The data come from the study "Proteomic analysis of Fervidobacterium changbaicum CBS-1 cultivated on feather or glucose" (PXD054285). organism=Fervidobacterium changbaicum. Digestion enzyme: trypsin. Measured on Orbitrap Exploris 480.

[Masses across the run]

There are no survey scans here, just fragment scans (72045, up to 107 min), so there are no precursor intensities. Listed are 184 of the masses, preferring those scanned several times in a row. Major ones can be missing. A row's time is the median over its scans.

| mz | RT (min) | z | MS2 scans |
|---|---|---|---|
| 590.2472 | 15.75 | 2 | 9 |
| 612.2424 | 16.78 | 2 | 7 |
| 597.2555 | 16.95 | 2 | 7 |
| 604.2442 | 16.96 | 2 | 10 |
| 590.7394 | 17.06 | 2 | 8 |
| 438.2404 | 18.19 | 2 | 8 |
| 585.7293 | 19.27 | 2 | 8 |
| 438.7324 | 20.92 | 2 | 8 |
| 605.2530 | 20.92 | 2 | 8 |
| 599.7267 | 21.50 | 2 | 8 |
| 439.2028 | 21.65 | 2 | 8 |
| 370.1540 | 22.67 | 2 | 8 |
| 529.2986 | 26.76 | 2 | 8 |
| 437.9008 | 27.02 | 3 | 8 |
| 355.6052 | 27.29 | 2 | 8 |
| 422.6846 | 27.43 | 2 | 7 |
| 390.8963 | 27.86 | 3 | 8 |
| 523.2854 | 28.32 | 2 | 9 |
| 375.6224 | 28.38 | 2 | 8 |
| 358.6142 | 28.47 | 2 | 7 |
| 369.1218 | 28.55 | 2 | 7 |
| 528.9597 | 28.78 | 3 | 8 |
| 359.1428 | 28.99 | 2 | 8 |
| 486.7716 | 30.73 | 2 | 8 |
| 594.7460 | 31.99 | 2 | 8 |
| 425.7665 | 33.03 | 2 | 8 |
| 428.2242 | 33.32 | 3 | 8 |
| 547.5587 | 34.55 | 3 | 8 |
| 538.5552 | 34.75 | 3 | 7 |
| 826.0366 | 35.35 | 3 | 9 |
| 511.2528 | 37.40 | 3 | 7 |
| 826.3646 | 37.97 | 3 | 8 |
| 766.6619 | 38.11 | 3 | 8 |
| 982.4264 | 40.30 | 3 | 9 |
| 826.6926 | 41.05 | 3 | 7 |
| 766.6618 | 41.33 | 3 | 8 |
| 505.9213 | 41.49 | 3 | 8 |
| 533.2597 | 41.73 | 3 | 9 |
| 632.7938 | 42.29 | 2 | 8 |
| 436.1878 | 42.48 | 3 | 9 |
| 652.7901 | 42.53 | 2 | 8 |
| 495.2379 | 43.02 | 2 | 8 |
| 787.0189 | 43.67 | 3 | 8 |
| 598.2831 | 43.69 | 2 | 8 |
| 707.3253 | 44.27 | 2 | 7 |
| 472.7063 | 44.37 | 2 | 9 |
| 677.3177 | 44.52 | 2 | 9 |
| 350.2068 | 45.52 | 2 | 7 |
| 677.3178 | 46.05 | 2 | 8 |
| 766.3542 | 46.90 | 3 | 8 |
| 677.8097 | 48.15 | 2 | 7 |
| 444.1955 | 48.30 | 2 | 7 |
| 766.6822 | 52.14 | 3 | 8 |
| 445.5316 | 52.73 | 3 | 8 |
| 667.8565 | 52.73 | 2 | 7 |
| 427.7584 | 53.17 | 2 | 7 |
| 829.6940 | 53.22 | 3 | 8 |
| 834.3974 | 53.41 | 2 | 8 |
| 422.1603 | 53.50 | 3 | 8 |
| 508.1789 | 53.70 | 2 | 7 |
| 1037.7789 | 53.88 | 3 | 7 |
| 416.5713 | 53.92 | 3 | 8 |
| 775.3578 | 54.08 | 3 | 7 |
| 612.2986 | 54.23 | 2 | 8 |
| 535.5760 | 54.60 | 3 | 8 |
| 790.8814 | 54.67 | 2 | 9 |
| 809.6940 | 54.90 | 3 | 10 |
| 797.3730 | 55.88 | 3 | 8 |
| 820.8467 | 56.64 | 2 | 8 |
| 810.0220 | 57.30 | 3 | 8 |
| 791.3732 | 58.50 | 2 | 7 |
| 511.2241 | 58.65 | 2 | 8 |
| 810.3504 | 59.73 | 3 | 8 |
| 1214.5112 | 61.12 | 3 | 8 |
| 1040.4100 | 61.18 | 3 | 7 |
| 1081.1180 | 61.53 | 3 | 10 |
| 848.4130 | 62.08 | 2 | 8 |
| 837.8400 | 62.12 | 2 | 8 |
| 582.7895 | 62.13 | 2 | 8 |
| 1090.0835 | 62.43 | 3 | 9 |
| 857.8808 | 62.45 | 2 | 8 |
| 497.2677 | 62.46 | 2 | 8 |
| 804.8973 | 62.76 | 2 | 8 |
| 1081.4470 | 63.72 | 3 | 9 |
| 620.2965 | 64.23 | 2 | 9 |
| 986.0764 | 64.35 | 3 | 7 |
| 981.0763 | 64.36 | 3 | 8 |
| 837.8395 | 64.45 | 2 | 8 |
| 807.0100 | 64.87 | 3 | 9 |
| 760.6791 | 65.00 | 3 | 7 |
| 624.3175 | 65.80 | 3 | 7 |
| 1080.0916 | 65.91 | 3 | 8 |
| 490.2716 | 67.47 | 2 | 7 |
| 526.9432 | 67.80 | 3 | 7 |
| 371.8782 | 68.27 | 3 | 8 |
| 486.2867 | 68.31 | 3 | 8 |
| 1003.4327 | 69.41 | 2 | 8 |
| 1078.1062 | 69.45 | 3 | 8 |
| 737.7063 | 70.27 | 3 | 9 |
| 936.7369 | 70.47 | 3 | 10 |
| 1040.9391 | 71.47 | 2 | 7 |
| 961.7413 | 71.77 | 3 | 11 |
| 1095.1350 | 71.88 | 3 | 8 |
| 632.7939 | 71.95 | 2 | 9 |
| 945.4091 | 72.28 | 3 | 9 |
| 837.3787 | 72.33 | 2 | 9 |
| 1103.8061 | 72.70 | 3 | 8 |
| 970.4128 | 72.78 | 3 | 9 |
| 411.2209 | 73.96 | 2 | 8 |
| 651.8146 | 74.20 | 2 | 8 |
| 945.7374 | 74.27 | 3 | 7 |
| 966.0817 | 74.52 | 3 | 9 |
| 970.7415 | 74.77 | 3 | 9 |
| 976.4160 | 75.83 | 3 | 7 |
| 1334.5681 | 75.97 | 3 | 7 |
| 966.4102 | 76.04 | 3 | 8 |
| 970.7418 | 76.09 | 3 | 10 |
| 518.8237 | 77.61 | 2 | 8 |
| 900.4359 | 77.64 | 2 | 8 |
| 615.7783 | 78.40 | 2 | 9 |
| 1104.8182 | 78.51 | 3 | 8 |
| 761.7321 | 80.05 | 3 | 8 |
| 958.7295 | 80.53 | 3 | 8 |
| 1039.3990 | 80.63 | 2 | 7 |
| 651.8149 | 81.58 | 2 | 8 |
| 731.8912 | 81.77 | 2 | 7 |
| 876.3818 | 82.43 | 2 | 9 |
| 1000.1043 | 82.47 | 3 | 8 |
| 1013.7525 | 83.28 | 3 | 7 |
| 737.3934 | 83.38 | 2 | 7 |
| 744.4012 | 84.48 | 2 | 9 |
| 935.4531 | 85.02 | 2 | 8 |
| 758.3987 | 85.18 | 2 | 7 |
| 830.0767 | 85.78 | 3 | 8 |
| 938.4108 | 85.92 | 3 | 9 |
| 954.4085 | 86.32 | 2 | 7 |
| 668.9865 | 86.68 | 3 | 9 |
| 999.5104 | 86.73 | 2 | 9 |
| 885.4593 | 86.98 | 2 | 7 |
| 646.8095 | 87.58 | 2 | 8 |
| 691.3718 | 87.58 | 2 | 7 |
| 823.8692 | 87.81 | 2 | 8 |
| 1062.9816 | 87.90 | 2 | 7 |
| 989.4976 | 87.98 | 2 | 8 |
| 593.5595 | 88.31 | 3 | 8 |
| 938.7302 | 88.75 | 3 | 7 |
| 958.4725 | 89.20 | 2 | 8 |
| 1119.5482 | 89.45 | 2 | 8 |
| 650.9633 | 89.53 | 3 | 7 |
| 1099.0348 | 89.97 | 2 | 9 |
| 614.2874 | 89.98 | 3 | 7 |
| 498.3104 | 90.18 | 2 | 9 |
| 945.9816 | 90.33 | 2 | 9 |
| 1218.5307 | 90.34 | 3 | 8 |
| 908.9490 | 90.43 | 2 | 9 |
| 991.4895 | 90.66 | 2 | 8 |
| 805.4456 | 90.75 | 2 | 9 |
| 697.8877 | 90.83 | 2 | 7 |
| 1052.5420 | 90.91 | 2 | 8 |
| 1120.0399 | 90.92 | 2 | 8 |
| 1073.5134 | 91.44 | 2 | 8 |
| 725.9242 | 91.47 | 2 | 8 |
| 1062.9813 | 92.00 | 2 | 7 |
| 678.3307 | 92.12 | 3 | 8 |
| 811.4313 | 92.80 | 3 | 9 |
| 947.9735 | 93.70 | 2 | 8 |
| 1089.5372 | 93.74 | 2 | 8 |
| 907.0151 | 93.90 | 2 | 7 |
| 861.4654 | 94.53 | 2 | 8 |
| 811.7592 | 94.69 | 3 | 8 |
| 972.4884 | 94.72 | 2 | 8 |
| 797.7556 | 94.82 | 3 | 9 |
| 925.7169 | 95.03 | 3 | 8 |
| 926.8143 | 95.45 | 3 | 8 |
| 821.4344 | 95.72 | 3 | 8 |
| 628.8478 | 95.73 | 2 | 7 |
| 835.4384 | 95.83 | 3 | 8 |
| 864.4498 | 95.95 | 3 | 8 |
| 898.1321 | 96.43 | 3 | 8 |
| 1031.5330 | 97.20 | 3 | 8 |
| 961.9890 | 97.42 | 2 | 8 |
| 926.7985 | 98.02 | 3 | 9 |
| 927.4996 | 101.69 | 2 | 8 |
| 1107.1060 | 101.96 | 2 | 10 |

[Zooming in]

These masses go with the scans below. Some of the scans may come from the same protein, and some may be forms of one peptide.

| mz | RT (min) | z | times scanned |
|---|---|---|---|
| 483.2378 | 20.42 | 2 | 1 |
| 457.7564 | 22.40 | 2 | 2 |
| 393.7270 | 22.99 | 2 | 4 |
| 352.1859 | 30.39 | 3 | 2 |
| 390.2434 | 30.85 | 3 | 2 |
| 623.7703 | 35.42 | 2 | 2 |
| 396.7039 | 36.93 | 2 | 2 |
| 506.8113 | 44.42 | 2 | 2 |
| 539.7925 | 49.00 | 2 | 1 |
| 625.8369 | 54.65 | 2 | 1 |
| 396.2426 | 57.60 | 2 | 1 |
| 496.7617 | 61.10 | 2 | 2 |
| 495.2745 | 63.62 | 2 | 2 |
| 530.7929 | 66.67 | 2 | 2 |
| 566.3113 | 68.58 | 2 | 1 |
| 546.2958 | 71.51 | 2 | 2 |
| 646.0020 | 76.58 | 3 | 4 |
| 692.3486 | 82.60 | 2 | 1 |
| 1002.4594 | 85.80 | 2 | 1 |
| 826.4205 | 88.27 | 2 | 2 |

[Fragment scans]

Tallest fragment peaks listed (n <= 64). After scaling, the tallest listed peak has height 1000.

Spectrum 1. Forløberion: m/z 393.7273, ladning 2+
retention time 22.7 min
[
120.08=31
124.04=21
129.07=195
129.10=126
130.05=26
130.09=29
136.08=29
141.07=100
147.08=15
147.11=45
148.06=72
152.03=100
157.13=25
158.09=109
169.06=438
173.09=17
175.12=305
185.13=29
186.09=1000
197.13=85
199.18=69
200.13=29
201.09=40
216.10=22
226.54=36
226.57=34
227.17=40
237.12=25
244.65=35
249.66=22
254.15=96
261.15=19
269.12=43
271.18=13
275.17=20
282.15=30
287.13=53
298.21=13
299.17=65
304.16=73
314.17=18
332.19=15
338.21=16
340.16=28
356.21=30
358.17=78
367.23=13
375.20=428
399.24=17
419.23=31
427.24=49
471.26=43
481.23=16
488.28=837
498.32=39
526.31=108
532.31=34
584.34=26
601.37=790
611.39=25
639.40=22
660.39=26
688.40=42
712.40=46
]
Fragment matches: {"int. LA-CO": 157.13, "a2+": 158.09, "b2-NH3+": 169.06, "int. AE-CO": 173.09, "y1+": 175.12, "int. LA": 185.13, "b2+": 186.09, "int. IL-CO": 199.18, "int. AE": 201.09, "int. IL": 227.17, "y4++": 244.65, "a3+": 271.18, "b3-NH3+": 282.15, "y2-NH3+": 287.13, "int. ILA": 298.21, "b3+": 299.17, "y2+": 304.16, "int. LAE": 314.17, "y6-H2O++": 356.21, "y3-NH3+": 358.17, "y3+": 375.20, "y4-NH3+": 471.26, "y4+": 488.28, "y5-NH3+": 584.34, "y5+": 601.37, "y6-NH3+": 712.40}
First choice: GQILAER, 0.85
Source protein: ABC transporter permease (CBS1_06685, A0ABX5QSN2)

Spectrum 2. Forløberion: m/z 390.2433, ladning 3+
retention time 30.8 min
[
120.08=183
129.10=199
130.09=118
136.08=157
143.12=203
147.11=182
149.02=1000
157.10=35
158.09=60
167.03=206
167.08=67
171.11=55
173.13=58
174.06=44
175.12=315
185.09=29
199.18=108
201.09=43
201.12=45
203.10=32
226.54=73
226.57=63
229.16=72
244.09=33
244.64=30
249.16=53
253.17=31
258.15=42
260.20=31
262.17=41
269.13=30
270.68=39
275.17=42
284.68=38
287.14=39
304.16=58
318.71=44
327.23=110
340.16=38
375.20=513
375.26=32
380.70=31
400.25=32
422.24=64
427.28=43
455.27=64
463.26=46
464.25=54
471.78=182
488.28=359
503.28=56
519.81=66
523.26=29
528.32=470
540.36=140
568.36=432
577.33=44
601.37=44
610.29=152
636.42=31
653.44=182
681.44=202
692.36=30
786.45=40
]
Relative to scan 1, the neutral mass is about 382.27 Da heavier. The peaks in common include scan 1's y1+, y2+, y3+, y4+, y4++ and y5+. Moved by the same mass: scan 1's b2+ to 568.36 (b5+ here), b3+ to 681.44 (b6+ here).
Fragment matches: {"y1-NH3+": 158.09, "y1+": 175.12, "a2+": 199.18, "int. AE": 201.09, "y4++": 244.64, "b5++": 284.68, "y2-NH3+": 287.14, "y2+": 304.16, "y3+": 375.20, "int. IRGQ": 455.27, "y8-NH3++": 463.26, "y8++": 471.78, "y4+": 488.28, "y9-NH3++": 519.81, "y9++": 528.32, "a5+": 540.36, "b5+": 568.36, "y5+": 601.37, "a6+": 653.44, "b6+": 681.44, "y7+": 786.45}
First choice: IIRGQILAER, 0.99
Source protein: ABC transporter permease (CBS1_06685, A0ABX5QSN2)

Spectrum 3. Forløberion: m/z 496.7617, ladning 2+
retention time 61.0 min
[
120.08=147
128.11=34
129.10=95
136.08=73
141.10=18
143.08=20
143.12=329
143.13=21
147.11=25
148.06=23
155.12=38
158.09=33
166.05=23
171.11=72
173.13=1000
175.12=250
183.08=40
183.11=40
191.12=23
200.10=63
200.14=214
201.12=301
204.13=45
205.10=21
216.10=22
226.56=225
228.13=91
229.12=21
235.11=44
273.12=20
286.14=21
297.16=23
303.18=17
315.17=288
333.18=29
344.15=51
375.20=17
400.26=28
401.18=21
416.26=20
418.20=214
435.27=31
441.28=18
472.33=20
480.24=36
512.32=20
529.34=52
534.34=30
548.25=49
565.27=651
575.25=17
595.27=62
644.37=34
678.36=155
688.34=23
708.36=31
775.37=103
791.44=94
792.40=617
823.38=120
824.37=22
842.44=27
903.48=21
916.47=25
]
Fragment matches: {"F immonium": 120.08, "y1-NH3+": 158.09, "a2+": 173.13, "y1+": 175.12, "b2-H2O+": 183.11, "int. IN-CO": 200.14, "b2+": 201.12, "int. FG": 205.10, "int. IN": 228.13, "y2-NH3+": 273.12, "b3-H2O+": 297.16, "b3+": 315.17, "int. NIF": 375.20, "y4-NH3+": 401.18, "y4+": 418.20, "y5-NH3+": 548.25, "y5+": 565.27, "y6+": 678.36, "y7-NH3+": 775.37, "y7+": 792.40}
First choice: SINIFGADR, 0.50; alternatively SLNIFGADR, 0.50
Source protein: ABC transporter permease (CBS1_06685, A0ABX5QSN2)

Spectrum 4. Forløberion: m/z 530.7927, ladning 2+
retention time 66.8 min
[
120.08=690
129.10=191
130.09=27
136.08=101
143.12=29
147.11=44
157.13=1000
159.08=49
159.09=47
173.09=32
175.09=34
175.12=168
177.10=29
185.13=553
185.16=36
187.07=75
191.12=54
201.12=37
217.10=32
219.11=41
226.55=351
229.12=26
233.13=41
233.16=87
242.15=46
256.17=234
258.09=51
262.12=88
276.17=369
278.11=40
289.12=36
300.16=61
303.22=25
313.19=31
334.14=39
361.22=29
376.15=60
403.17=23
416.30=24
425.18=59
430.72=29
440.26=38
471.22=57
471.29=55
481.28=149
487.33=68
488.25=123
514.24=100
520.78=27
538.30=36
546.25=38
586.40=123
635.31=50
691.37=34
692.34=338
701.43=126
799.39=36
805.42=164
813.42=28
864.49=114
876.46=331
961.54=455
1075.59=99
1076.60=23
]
Fragment matches: {"F immonium": 120.08, "a2+": 157.13, "y1+": 175.12, "b2+": 185.13, "int. ALG": 242.15, "b3+": 256.17, "y2+": 276.17, "y4-NH3+": 471.22, "y4+": 488.25, "y5+": 635.31, "y6+": 692.34, "y7+": 805.42, "y8+": 876.46}
First choice: AIALGFPDTR, 0.99
Source protein: ABC transporter permease (CBS1_06685, A0ABX5QSN2)

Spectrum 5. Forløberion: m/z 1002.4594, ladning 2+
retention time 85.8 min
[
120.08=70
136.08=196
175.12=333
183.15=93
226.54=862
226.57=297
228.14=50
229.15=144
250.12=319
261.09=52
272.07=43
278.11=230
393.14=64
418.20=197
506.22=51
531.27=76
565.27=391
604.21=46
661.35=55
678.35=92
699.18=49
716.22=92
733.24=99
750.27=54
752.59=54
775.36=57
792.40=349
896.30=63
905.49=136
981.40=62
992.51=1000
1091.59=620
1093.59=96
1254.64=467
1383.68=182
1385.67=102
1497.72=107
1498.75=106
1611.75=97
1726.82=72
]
Fragment matches: {"F immonium": 120.08, "Y immonium": 136.08, "y1+": 175.12, "int. IN": 228.14, "a2+": 250.12, "b2-NH3+": 261.09, "b2+": 278.11, "b3+": 393.14, "y4+": 418.20, "y5+": 565.27, "y6+": 678.35, "b6-NH3+": 733.24, "b6+": 750.27, "y7+": 792.40, "b7-NH3+": 896.30, "y8+": 905.49, "y9+": 992.51, "y10+": 1091.59, "y11+": 1254.64, "y12+": 1383.68, "y13+": 1497.72, "y14+": 1611.75, "y15+": 1726.82}
First choice: NYDNNEYVSINIFGADR, 0.99
Source protein: ABC transporter permease (CBS1_06685, A0ABX5QSN2)

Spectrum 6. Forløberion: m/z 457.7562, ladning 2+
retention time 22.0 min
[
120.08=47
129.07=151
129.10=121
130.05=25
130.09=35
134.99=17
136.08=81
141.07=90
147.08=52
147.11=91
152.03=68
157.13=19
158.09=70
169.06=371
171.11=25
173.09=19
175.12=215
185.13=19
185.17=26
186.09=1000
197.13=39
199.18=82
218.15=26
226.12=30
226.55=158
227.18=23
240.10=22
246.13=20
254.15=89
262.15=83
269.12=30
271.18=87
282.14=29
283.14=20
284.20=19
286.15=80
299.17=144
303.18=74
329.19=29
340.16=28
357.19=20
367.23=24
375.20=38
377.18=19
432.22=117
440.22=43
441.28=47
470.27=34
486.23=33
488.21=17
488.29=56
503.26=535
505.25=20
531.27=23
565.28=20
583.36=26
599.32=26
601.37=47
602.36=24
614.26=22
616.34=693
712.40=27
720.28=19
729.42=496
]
Against scan 1, this peptide measures about 128.06 Da heavier. The peaks in common include that scan's b2+ and b3+. Shifted by that mass: that scan's y1+ to 303.18 (y2+ here), y2+ to 432.22 (y3+ here), y3+ to 503.26 (y4+ here), y4+ to 616.34 (y5+ here), y5+ to 729.42 (y6+ here).
Fragment matches: {"y1-H2O+": 129.07, "y1-NH3+": 130.05, "y1+": 147.08, "int. LA-CO": 157.13, "a2+": 158.09, "b2-NH3+": 169.06, "int. LA": 185.13, "b2+": 186.09, "int. IL-CO": 199.18, "int. IL": 227.18, "a3+": 271.18, "b3-NH3+": 282.14, "y2-NH3+": 286.15, "b3+": 299.17, "y2+": 303.18, "int. AER": 357.19, "y3+": 432.22, "int. LAER": 470.27, "y4-NH3+": 486.23, "y4+": 503.26, "y5-NH3+": 599.32, "y5+": 616.34, "y6-NH3+": 712.40, "y6+": 729.42}
First choice: GQILAERQ, 0.99
Source protein: ABC transporter permease (CBS1_06685, A0ABX5QSN2)

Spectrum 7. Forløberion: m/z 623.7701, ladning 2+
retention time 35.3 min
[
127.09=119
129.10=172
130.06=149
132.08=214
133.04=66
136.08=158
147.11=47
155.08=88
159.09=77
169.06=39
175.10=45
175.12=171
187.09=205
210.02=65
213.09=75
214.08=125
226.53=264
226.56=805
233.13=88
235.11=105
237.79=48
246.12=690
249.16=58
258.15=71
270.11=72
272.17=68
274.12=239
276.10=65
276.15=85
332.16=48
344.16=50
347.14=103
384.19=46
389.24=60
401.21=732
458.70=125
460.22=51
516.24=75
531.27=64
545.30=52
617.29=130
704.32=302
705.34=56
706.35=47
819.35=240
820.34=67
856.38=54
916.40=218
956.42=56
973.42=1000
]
Fragment matches: {"int. GP-CO": 127.09, "int. GP": 155.08, "W immonium": 159.09, "y1+": 175.12, "int. PD": 213.09, "a2+": 246.12, "int. GPD": 270.11, "b2+": 274.12, "y3-NH3+": 384.19, "y3+": 401.21, "y8++": 458.70, "y4+": 516.24, "y5+": 617.29, "y6+": 704.32, "y7+": 819.35, "y8+": 916.40, "y9+": 973.42}
First choice: SWGPDSTDPER, 0.99
Source protein: ABC transporter permease (CBS1_06685, A0ABX5QSN2)

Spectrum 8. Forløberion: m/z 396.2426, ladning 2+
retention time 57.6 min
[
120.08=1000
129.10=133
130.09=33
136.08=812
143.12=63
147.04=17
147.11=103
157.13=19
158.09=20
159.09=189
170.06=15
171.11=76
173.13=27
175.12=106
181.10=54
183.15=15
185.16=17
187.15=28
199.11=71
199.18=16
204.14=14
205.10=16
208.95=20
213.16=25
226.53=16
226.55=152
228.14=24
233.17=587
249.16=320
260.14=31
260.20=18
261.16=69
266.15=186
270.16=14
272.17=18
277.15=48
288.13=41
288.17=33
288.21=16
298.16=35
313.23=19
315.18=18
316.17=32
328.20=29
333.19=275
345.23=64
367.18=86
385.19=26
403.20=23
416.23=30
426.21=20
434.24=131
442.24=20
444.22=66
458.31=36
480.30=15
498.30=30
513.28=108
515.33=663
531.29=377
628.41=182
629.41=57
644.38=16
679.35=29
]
Fragment matches: {"Y immonium": 136.08, "y1-NH3+": 158.09, "y1+": 175.12, "int. GLG": 228.14, "a2+": 249.16, "b2+": 277.15, "y2+": 288.21, "b3-H2O+": 316.17, "y3-NH3+": 328.20, "y3+": 345.23, "y4+": 458.31, "y5-NH3+": 498.30, "y5+": 515.33, "y6+": 628.41}
First choice: YLGLGIR, 0.99
Source protein: ABC transporter permease (CBS1_06685, A0ABX5QSN2)

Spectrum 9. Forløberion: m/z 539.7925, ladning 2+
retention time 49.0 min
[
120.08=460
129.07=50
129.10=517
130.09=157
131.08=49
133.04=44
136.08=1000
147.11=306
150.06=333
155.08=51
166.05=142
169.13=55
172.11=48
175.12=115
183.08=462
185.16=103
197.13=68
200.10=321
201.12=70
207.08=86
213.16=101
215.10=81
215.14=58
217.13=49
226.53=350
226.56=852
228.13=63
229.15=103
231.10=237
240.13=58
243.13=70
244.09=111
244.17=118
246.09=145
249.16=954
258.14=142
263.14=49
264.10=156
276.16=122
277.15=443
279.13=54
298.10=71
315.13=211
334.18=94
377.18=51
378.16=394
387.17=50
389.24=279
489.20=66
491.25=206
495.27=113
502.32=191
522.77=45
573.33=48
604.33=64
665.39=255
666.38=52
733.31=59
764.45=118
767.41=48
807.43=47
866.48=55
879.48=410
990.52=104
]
Fragment matches: {"y1-H2O+": 129.10, "y1-NH3+": 130.09, "Y immonium": 136.08, "y1+": 147.11, "a2+": 172.11, "b2-NH3+": 183.08, "b2+": 200.10, "y2-H2O+": 258.14, "y2+": 276.16, "b3-NH3+": 298.10, "b3+": 315.13, "int. DVY": 378.16, "y3+": 389.24, "int. DVYI": 491.25, "y8-H2O++": 495.27, "y4+": 502.32, "y5+": 665.39, "y6+": 764.45, "y7+": 879.48, "y8-NH3+": 990.52}
First choice: AQDVYILEK, 0.99
Source protein: ABC transporter permease (CBS1_06685, A0ABX5QSN2)

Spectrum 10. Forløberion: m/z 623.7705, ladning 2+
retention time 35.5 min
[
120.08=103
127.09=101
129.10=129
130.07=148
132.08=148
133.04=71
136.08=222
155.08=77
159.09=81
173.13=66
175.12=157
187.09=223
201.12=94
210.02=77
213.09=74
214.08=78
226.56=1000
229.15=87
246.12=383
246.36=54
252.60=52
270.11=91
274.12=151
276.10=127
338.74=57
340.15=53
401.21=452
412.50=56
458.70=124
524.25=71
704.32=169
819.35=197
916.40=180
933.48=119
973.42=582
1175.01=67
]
The same precursor as scan 7 and at about the same time. Recurring here: that scan's b2+, y1+, y3+, y6+, y7+, y8+, y8++ and y9+.
Fragment matches: {"int. GP-CO": 127.09, "int. GP": 155.08, "W immonium": 159.09, "y1+": 175.12, "int. PD": 213.09, "a2+": 246.12, "int. GPD": 270.11, "b2+": 274.12, "y3+": 401.21, "y8++": 458.70, "y6+": 704.32, "y7+": 819.35, "y8+": 916.40, "y9+": 973.42}
First choice: SWGPDSTDPER, 0.99
Source protein: ABC transporter permease (CBS1_06685, A0ABX5QSN2)

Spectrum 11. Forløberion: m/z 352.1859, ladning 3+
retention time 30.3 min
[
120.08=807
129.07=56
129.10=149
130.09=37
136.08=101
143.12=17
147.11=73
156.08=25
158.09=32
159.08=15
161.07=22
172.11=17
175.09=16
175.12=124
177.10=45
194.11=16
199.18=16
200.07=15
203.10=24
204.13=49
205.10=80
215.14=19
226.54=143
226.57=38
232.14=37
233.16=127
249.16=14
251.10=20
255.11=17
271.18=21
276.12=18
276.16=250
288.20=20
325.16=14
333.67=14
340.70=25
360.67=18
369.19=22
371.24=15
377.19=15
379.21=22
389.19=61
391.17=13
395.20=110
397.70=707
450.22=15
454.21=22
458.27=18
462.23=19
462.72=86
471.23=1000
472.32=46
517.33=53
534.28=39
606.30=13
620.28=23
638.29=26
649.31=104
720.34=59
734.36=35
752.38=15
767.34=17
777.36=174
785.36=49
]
Fragment matches: {"F immonium": 120.08, "int. GA": 129.07, "Y immonium": 136.08, "y1-NH3+": 158.09, "y1+": 175.12, "int. FG-CO": 177.10, "int. FG": 205.10, "y2+": 232.14, "a2+": 233.16, "y4++": 276.16, "y5-NH3++": 325.16, "y5++": 333.67, "y6-NH3++": 360.67, "y6++": 369.19, "y3-H2O+": 377.19, "y7-NH3++": 389.19, "y3+": 395.20, "y7++": 397.70, "y8-H2O++": 462.23, "y8-NH3++": 462.72, "y8++": 471.23, "y4-NH3+": 534.28, "y5-NH3+": 649.31, "y6-NH3+": 720.34, "y7-NH3+": 777.36}
First choice: IFGADRYGR, 0.99
Source protein: ABC transporter permease (CBS1_06685, A0ABX5QSN2)

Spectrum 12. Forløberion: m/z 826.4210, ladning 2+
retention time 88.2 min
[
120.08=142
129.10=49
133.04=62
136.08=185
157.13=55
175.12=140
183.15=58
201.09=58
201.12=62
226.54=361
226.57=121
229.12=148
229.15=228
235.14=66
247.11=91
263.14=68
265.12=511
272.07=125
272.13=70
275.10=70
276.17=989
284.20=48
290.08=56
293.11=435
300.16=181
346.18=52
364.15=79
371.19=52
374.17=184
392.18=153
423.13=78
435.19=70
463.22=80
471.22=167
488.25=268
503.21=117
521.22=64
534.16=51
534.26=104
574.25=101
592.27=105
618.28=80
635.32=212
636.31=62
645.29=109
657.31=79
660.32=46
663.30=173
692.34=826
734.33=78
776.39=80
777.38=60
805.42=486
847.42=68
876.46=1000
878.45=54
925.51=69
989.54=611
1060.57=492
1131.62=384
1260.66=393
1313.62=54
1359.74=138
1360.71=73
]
Relative to scan 4, the neutral mass is about 591.26 Da heavier. Shared peaks include scan 4's y1+, y2+, y4+, y5+, y6+, y7+ and y8+. Moved by the same mass: that scan's b2+ to 776.39 (b7+ here), b3+ to 847.42 (b8+ here).
Fragment matches: {"F immonium": 120.08, "Y immonium": 136.08, "y1+": 175.12, "int. EA": 201.09, "int. VE-CO": 201.12, "int. VE": 229.12, "int. YV-CO": 235.14, "int. YV": 263.14, "a2+": 265.12, "int. EAA": 272.13, "b2-H2O+": 275.10, "y2+": 276.17, "b2+": 293.11, "int. VEA": 300.16, "int. VEAA": 371.19, "b3-H2O+": 374.17, "b3+": 392.18, "int. YVEA": 463.22, "y4-NH3+": 471.22, "y4+": 488.25, "b4-H2O+": 503.21, "b4+": 521.22, "b5-H2O+": 574.25, "b5+": 592.27, "y5-NH3+": 618.28, "y5+": 635.32, "b6-H2O+": 645.29, "b6+": 663.30, "y6+": 692.34, "b7+": 776.39, "y7+": 805.42, "b8+": 847.42, "y8+": 876.46, "y9+": 989.54, "y10+": 1060.57, "y11+": 1131.62, "y12+": 1260.66, "y13+": 1359.74}
First choice: EYVEAAIALGFPDTR, 0.99
Source protein: ABC transporter permease (CBS1_06685, A0ABX5QSN2)

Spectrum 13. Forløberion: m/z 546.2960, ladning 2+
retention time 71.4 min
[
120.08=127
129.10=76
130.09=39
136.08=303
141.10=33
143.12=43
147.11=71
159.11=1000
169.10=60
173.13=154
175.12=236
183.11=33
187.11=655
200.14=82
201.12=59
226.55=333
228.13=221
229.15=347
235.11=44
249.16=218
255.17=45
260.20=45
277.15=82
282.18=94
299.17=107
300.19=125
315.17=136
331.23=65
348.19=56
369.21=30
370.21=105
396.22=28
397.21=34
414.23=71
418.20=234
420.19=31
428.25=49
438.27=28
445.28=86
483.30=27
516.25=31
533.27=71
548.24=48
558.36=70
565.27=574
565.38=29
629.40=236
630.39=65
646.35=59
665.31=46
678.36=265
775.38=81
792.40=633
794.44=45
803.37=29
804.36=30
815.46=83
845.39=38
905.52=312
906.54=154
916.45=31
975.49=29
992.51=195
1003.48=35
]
Fragment matches: {"F immonium": 120.08, "a2+": 159.11, "b2-H2O+": 169.10, "int. SI-CO": 173.13, "y1+": 175.12, "int. SI-H2O": 183.11, "b2+": 187.11, "int. IN-CO": 200.14, "int. SI": 201.12, "int. IN": 228.13, "b3-H2O+": 282.18, "b3+": 300.19, "int. SIN": 315.17, "b4-H2O+": 396.22, "b4-NH3+": 397.21, "b4+": 414.23, "y4+": 418.20, "int. SINI": 428.25, "y5-NH3+": 548.24, "y5+": 565.27, "y6+": 678.36, "y7-NH3+": 775.38, "y7+": 792.40, "y9-NH3+": 975.49, "y9+": 992.51}
First choice: VSINIFGADR, 0.50; alternatively VSLNIFGADR, 0.50
Source protein: ABC transporter permease (CBS1_06685, A0ABX5QSN2)

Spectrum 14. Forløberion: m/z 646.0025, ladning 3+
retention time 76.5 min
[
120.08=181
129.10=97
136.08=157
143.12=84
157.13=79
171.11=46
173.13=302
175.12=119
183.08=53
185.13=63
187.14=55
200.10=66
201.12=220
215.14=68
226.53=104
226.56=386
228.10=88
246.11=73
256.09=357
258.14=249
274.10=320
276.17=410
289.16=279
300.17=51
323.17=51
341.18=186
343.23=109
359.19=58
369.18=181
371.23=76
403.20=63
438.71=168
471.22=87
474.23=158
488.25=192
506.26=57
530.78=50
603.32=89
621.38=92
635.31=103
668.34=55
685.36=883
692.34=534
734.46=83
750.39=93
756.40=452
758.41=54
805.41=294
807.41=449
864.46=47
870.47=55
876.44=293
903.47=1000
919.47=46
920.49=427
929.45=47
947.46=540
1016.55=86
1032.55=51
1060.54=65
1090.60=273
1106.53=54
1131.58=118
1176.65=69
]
Compared with scan 12, the neutral mass is about 284.16 Da heavier. Shared peaks include that scan's y1+, y2+, y4+, y5+, y6+, y7+ and y8+. Moved by the same mass: scan 12's b6+ to 947.46 (b8+ here), b7+ to 1060.54 (b9+ here), b8+ to 1131.58 (b10+ here).
Fragment matches: {"F immonium": 120.08, "Y immonium": 136.08, "y1+": 175.12, "y2+": 276.17, "b6++": 403.20, "b7++": 438.71, "y4-NH3+": 471.22, "b8++": 474.23, "y4+": 488.25, "b9++": 530.78, "y5+": 635.31, "y6+": 692.34, "y7+": 805.41, "y8+": 876.44, "b8-H2O+": 929.45, "b8+": 947.46, "a9+": 1032.55, "b9+": 1060.54, "b10+": 1131.58}
First choice: QREYVEAAIALGFPDTR, 0.99
Source protein: ABC transporter permease (CBS1_06685, A0ABX5QSN2)
Likely also present: TVGIIGFGNIGSR/2 at m/z 645.86, with b2+ 201.12, b3+ 258.14, b4+ 371.23, y6+ 603.32, y7+ 750.39, y8+ 807.41, y9+ 920.49, y11+ 1090.60

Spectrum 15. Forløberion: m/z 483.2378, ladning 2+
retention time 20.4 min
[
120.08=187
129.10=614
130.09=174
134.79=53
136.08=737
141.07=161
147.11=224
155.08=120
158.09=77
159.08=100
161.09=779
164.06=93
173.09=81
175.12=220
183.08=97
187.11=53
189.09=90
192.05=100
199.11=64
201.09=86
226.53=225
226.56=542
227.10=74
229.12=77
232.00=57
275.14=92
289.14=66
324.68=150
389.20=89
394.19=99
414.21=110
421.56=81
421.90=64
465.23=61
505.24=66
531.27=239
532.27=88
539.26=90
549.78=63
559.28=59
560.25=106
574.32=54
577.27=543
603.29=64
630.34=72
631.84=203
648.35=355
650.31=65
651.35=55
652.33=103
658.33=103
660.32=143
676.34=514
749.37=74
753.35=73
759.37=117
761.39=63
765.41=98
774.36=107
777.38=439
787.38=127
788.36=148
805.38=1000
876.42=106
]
Fragment matches: {"Y immonium": 136.08, "y2+": 161.09, "int. EA-CO": 173.09, "int. EA-H2O": 183.08, "int. EA": 201.09, "int. VE": 229.12, "b4++": 289.14, "b6-H2O++": 394.19, "b3+": 414.21, "b4-NH3+": 560.25, "b4+": 577.27, "a5+": 648.35, "b5-H2O+": 658.33, "b5+": 676.34, "a6+": 777.38, "b6-NH3+": 788.36, "b6+": 805.38, "b7+": 876.42}
First choice: QREYVEAA, 0.95
Source protein: ABC transporter permease (CBS1_06685, A0ABX5QSN2)

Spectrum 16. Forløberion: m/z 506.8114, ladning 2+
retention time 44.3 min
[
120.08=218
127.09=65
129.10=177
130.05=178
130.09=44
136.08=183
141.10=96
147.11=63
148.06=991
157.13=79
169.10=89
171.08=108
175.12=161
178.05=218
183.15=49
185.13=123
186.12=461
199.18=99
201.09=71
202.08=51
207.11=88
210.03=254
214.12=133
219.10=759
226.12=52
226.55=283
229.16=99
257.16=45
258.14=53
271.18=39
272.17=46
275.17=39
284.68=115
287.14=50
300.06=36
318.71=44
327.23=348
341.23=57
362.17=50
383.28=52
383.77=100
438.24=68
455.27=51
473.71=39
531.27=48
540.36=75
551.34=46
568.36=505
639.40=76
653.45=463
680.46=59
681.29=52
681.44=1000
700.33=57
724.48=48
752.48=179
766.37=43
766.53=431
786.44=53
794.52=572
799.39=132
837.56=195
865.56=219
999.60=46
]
Compared with scan 2, the neutral mass is about 156.10 Da lighter. Recurring here: that scan's b5+, b5++ and b6+. Moved by the same mass: that scan's y2+ to 148.06 (y1+ here), y3+ to 219.10 (y2+ here).
Fragment matches: {"y1-H2O+": 130.05, "y1+": 148.06, "int. LA-CO": 157.13, "int. LA": 185.13, "a2+": 199.18, "y2-H2O+": 201.09, "y2+": 219.10, "b5++": 284.68, "b6++": 341.23, "b3+": 383.28, "int. IRGQ": 455.27, "a5+": 540.36, "b5+": 568.36, "a6+": 653.45, "b6+": 681.44, "a7+": 766.53, "y7+": 786.44, "b7+": 794.52, "a8+": 837.56, "b8+": 865.56}
First choice: IIRGQILAE, 0.99
Source protein: ABC transporter permease (CBS1_06685, A0ABX5QSN2)

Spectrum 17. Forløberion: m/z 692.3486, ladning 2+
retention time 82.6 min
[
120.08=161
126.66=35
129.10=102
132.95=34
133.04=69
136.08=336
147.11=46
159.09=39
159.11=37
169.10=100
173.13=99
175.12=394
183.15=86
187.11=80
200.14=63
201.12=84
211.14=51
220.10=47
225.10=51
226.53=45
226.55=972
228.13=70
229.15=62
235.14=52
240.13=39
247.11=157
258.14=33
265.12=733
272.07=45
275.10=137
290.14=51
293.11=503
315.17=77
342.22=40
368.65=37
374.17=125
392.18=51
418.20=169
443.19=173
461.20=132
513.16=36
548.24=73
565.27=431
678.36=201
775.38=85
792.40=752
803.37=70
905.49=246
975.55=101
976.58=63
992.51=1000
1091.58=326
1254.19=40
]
Against scan 5, the neutral mass is about 620.22 Da lighter. Recurring here: that scan's y1+, y4+, y5+, y6+, y7+, y8+, y9+ and y10+.
Fragment matches: {"F immonium": 120.08, "Y immonium": 136.08, "int. VS-CO": 159.11, "int. VS-H2O": 169.10, "int. SI-CO": 173.13, "y1+": 175.12, "int. VS": 187.11, "int. IN-CO": 200.14, "int. SI": 201.12, "int. IN": 228.13, "a2+": 265.12, "b2-H2O+": 275.10, "y2+": 290.14, "b2+": 293.11, "int. SIN": 315.17, "b3-H2O+": 374.17, "b3+": 392.18, "y4+": 418.20, "b4-H2O+": 461.20, "y5-NH3+": 548.24, "y5+": 565.27, "y6+": 678.36, "y7+": 792.40, "y8+": 905.49, "y9+": 992.51, "y10+": 1091.58}
First choice: EYVSINIFGADR, 0.99
Source protein: ABC transporter permease (CBS1_06685, A0ABX5QSN2)

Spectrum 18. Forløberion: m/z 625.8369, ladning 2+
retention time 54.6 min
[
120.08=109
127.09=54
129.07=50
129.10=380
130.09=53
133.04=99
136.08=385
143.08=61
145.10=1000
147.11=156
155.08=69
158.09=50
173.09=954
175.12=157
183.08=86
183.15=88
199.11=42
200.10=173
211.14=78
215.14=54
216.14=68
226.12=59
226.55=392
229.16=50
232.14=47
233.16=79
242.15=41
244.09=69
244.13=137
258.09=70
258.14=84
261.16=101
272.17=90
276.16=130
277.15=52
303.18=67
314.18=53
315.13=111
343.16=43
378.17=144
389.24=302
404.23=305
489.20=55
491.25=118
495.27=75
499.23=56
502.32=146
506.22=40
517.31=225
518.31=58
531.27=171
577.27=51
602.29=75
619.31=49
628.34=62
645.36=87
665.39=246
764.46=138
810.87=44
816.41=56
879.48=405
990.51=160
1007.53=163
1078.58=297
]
Compared with scan 9, this peptide measures about 172.09 Da heavier. Shared peaks include that scan's y1+, y2+, y3+, y4+, y5+, y6+ and y7+.
Fragment matches: {"y1-H2O+": 129.10, "y1-NH3+": 130.09, "Y immonium": 136.08, "int. AA": 143.08, "a2+": 145.10, "y1+": 147.11, "b2-H2O+": 155.08, "b2+": 173.09, "int. AQ": 200.10, "a3+": 216.14, "b3-H2O+": 226.12, "int. QD": 244.09, "b3+": 244.13, "y2-H2O+": 258.14, "y2+": 276.16, "int. YI": 277.15, "int. AQD": 315.13, "int. QDV": 343.16, "int. DVY": 378.17, "y3+": 389.24, "int. DVYI": 491.25, "y8-H2O++": 495.27, "y4+": 502.32, "y9-NH3++": 531.27, "y5+": 665.39, "y6+": 764.46, "y7+": 879.48, "y8-NH3+": 990.51, "y8+": 1007.53, "y9+": 1078.58}
First choice: TAAQDVYILEK, 0.99
Source protein: ABC transporter permease (CBS1_06685, A0ABX5QSN2)

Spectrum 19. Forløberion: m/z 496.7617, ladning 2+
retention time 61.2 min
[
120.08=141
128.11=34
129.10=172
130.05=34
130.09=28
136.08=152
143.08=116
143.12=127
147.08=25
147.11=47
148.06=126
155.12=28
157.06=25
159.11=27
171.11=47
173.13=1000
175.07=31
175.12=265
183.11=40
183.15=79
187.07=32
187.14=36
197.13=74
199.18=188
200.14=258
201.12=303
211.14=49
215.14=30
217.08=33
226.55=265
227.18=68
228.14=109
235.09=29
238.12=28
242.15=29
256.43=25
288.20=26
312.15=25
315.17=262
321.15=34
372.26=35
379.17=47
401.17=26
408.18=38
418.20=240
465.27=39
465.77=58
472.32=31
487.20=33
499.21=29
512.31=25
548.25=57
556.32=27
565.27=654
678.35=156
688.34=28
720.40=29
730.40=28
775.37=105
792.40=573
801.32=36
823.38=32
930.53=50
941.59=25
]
Fragment matches: {"F immonium": 120.08, "a2+": 173.13, "y1+": 175.12, "b2-H2O+": 183.11, "int. AD": 187.07, "int. IN-CO": 200.14, "b2+": 201.12, "int. IN": 228.14, "b3+": 315.17, "y4+": 418.20, "y5-NH3+": 548.25, "y5+": 565.27, "y6+": 678.35, "y7-NH3+": 775.37, "y7+": 792.40}
First choice: SINIFGADR, 0.50; alternatively SLNIFGADR, 0.50
Source protein: ABC transporter permease (CBS1_06685, A0ABX5QSN2)

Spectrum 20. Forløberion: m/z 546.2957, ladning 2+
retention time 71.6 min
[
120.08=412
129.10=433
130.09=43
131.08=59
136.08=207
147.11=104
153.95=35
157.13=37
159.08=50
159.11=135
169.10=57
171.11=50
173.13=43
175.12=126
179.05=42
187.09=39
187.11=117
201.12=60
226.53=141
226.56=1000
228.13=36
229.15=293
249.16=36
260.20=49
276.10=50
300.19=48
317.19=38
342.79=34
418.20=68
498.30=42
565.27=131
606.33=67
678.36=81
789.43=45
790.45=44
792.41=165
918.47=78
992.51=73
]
Fragment matches: {"F immonium": 120.08, "a2+": 159.11, "b2-H2O+": 169.10, "y1+": 175.12, "b2+": 187.11, "b3+": 300.19, "y4+": 418.20, "y5+": 565.27, "y6+": 678.36, "y9+": 992.51}
First choice: VSINIFGADR, 0.50; alternatively VSLNIFGADR, 0.50
Source protein: ABC transporter permease (CBS1_06685, A0ABX5QSN2)

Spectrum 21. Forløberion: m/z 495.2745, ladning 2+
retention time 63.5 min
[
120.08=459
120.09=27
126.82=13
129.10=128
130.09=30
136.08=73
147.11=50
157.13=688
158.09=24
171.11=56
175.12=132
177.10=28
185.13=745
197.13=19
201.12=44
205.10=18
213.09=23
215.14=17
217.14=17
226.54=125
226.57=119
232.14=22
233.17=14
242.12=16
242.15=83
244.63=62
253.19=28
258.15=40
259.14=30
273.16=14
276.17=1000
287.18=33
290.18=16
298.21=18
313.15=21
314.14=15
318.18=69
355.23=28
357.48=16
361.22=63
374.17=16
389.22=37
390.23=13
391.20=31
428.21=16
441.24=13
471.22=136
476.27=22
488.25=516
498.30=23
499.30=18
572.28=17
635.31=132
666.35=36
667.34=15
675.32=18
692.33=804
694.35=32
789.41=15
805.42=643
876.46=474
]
Relative to scan 4, the neutral mass is about 71.04 Da lighter. The peaks in common include that scan's y1+, y2+, y4+, y5+, y6+, y7+ and y8+. Shifted by that mass: that scan's b3+ to 185.13 (b2+ here).
Fragment matches: {"F immonium": 120.08, "a2+": 157.13, "y1-NH3+": 158.09, "int. LG": 171.11, "y1+": 175.12, "int. GF-CO": 177.10, "b2+": 185.13, "int. GF": 205.10, "int. PD": 213.09, "int. ALG": 242.15, "y4++": 244.63, "y2-NH3+": 259.14, "y2+": 276.17, "b3+": 298.21, "int. LGF": 318.18, "b4+": 355.23, "y3-NH3+": 374.17, "int. ALGF": 389.22, "y3+": 391.20, "y4-NH3+": 471.22, "y4+": 488.25, "y5+": 635.31, "y6+": 692.33, "y7+": 805.42, "y8+": 876.46}
First choice: IALGFPDTR, 0.99
Source protein: ABC transporter permease (CBS1_06685, A0ABX5QSN2)

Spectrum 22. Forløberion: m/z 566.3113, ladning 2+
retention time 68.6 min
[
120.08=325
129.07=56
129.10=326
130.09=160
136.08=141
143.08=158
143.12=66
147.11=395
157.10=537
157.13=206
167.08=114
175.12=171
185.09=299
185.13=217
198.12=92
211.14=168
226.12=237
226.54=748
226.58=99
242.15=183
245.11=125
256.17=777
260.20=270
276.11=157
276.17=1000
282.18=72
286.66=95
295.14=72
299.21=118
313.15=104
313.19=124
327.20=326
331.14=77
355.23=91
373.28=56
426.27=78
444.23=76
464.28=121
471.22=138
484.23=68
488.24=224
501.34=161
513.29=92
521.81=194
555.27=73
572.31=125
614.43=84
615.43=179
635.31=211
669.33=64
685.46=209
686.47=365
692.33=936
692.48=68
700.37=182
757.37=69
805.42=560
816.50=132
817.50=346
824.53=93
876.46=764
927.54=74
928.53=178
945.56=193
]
Compared with scan 4, this peptide measures about 71.04 Da heavier. Shared peaks include scan 4's y1+, y2+, y4+, y5+, y6+, y7+ and y8+. Moved by the same mass: that scan's b2+ to 256.17 (b3+ here), b3+ to 327.20 (b4+ here).
Fragment matches: {"F immonium": 120.08, "b2+": 143.08, "y1+": 175.12, "int. ALG": 242.15, "b3+": 256.17, "y2+": 276.17, "a4+": 299.21, "b4+": 327.20, "int. IALG": 355.23, "y4-NH3+": 471.22, "y4+": 488.24, "y5+": 635.31, "y6+": 692.33, "y7+": 805.42, "y8+": 876.46}
First choice: AAIALGFPDTR, 0.99
Source protein: ABC transporter permease (CBS1_06685, A0ABX5QSN2)

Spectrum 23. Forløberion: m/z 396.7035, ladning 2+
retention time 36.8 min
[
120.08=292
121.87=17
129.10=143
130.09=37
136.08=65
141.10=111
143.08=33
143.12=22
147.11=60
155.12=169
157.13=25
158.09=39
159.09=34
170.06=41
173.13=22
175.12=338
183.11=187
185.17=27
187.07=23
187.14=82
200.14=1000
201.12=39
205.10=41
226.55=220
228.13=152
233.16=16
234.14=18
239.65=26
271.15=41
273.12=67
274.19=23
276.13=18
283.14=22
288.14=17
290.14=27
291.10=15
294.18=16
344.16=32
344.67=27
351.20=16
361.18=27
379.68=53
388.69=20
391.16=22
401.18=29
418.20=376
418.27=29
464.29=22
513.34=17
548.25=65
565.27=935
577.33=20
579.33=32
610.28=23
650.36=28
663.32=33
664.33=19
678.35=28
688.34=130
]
Against scan 17, this peptide measures about 591.29 Da lighter. Shared peaks include scan 17's y1+, y2+, y4+ and y5+.
Fragment matches: {"F immonium": 120.08, "y1-NH3+": 158.09, "y1+": 175.12, "int. AD": 187.07, "a2+": 200.14, "int. FG": 205.10, "b2+": 228.13, "y2-NH3+": 273.12, "int. FGA": 276.13, "y5++": 283.14, "y2+": 290.14, "y3-NH3+": 344.16, "y3+": 361.18, "int. FGAD": 391.16, "y4-NH3+": 401.18, "y4+": 418.20, "y5-NH3+": 548.25, "y5+": 565.27}
First choice: NIFGADR, 0.99
Source protein: ABC transporter permease (CBS1_06685, A0ABX5QSN2)

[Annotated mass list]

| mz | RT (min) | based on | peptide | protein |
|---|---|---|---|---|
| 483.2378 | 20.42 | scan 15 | QREYVEAA | ABC transporter permease (A0ABX5QSN2) |
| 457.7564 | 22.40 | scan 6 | GQILAERQ | ABC transporter permease (A0ABX5QSN2) |
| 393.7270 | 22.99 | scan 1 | GQILAER | ABC transporter permease (A0ABX5QSN2) |
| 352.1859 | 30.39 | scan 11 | IFGADRYGR | ABC transporter permease (A0ABX5QSN2) |
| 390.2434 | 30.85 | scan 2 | IIRGQILAER | ABC transporter permease (A0ABX5QSN2) |
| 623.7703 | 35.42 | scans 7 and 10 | SWGPDSTDPER | ABC transporter permease (A0ABX5QSN2) |
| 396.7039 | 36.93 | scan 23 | NIFGADR | ABC transporter permease (A0ABX5QSN2) |
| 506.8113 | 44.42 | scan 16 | IIRGQILAE | ABC transporter permease (A0ABX5QSN2) |
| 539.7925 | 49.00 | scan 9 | AQDVYILEK | ABC transporter permease (A0ABX5QSN2) |
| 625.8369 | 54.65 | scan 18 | TAAQDVYILEK | ABC transporter permease (A0ABX5QSN2) |
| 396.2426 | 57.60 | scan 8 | YLGLGIR | ABC transporter permease (A0ABX5QSN2) |
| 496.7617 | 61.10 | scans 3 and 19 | SINIFGADR (I or L uncertain) | ABC transporter permease (A0ABX5QSN2) |
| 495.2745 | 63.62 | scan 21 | IALGFPDTR | ABC transporter permease (A0ABX5QSN2) |
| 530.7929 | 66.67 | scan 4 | AIALGFPDTR | ABC transporter permease (A0ABX5QSN2) |
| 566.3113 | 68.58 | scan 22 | AAIALGFPDTR | ABC transporter permease (A0ABX5QSN2) |
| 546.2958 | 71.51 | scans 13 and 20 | VSINIFGADR (I or L uncertain) | ABC transporter permease (A0ABX5QSN2) |
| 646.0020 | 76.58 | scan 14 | QREYVEAAIALGFPDTR | ABC transporter permease (A0ABX5QSN2) |
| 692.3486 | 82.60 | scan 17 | EYVSINIFGADR | ABC transporter permease (A0ABX5QSN2) |
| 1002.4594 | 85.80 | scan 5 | NYDNNEYVSINIFGADR | ABC transporter permease (A0ABX5QSN2) |
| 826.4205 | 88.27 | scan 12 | EYVEAAIALGFPDTR | ABC transporter permease (A0ABX5QSN2) |

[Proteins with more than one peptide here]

- Scans 1, 2, 3, 4, 5, 6, 7, 8, 9, 10, 11, 12, 13, 14, 15, 16, 17, 18, 19, 20, 21, 22 and 23: 20 peptides of ABC transporter permease (CBS1_06685, A0ABX5QSN2). These scans cover residues 306-316, 335-354, 451-477, 511-517 and 528-538 of its 573 residues.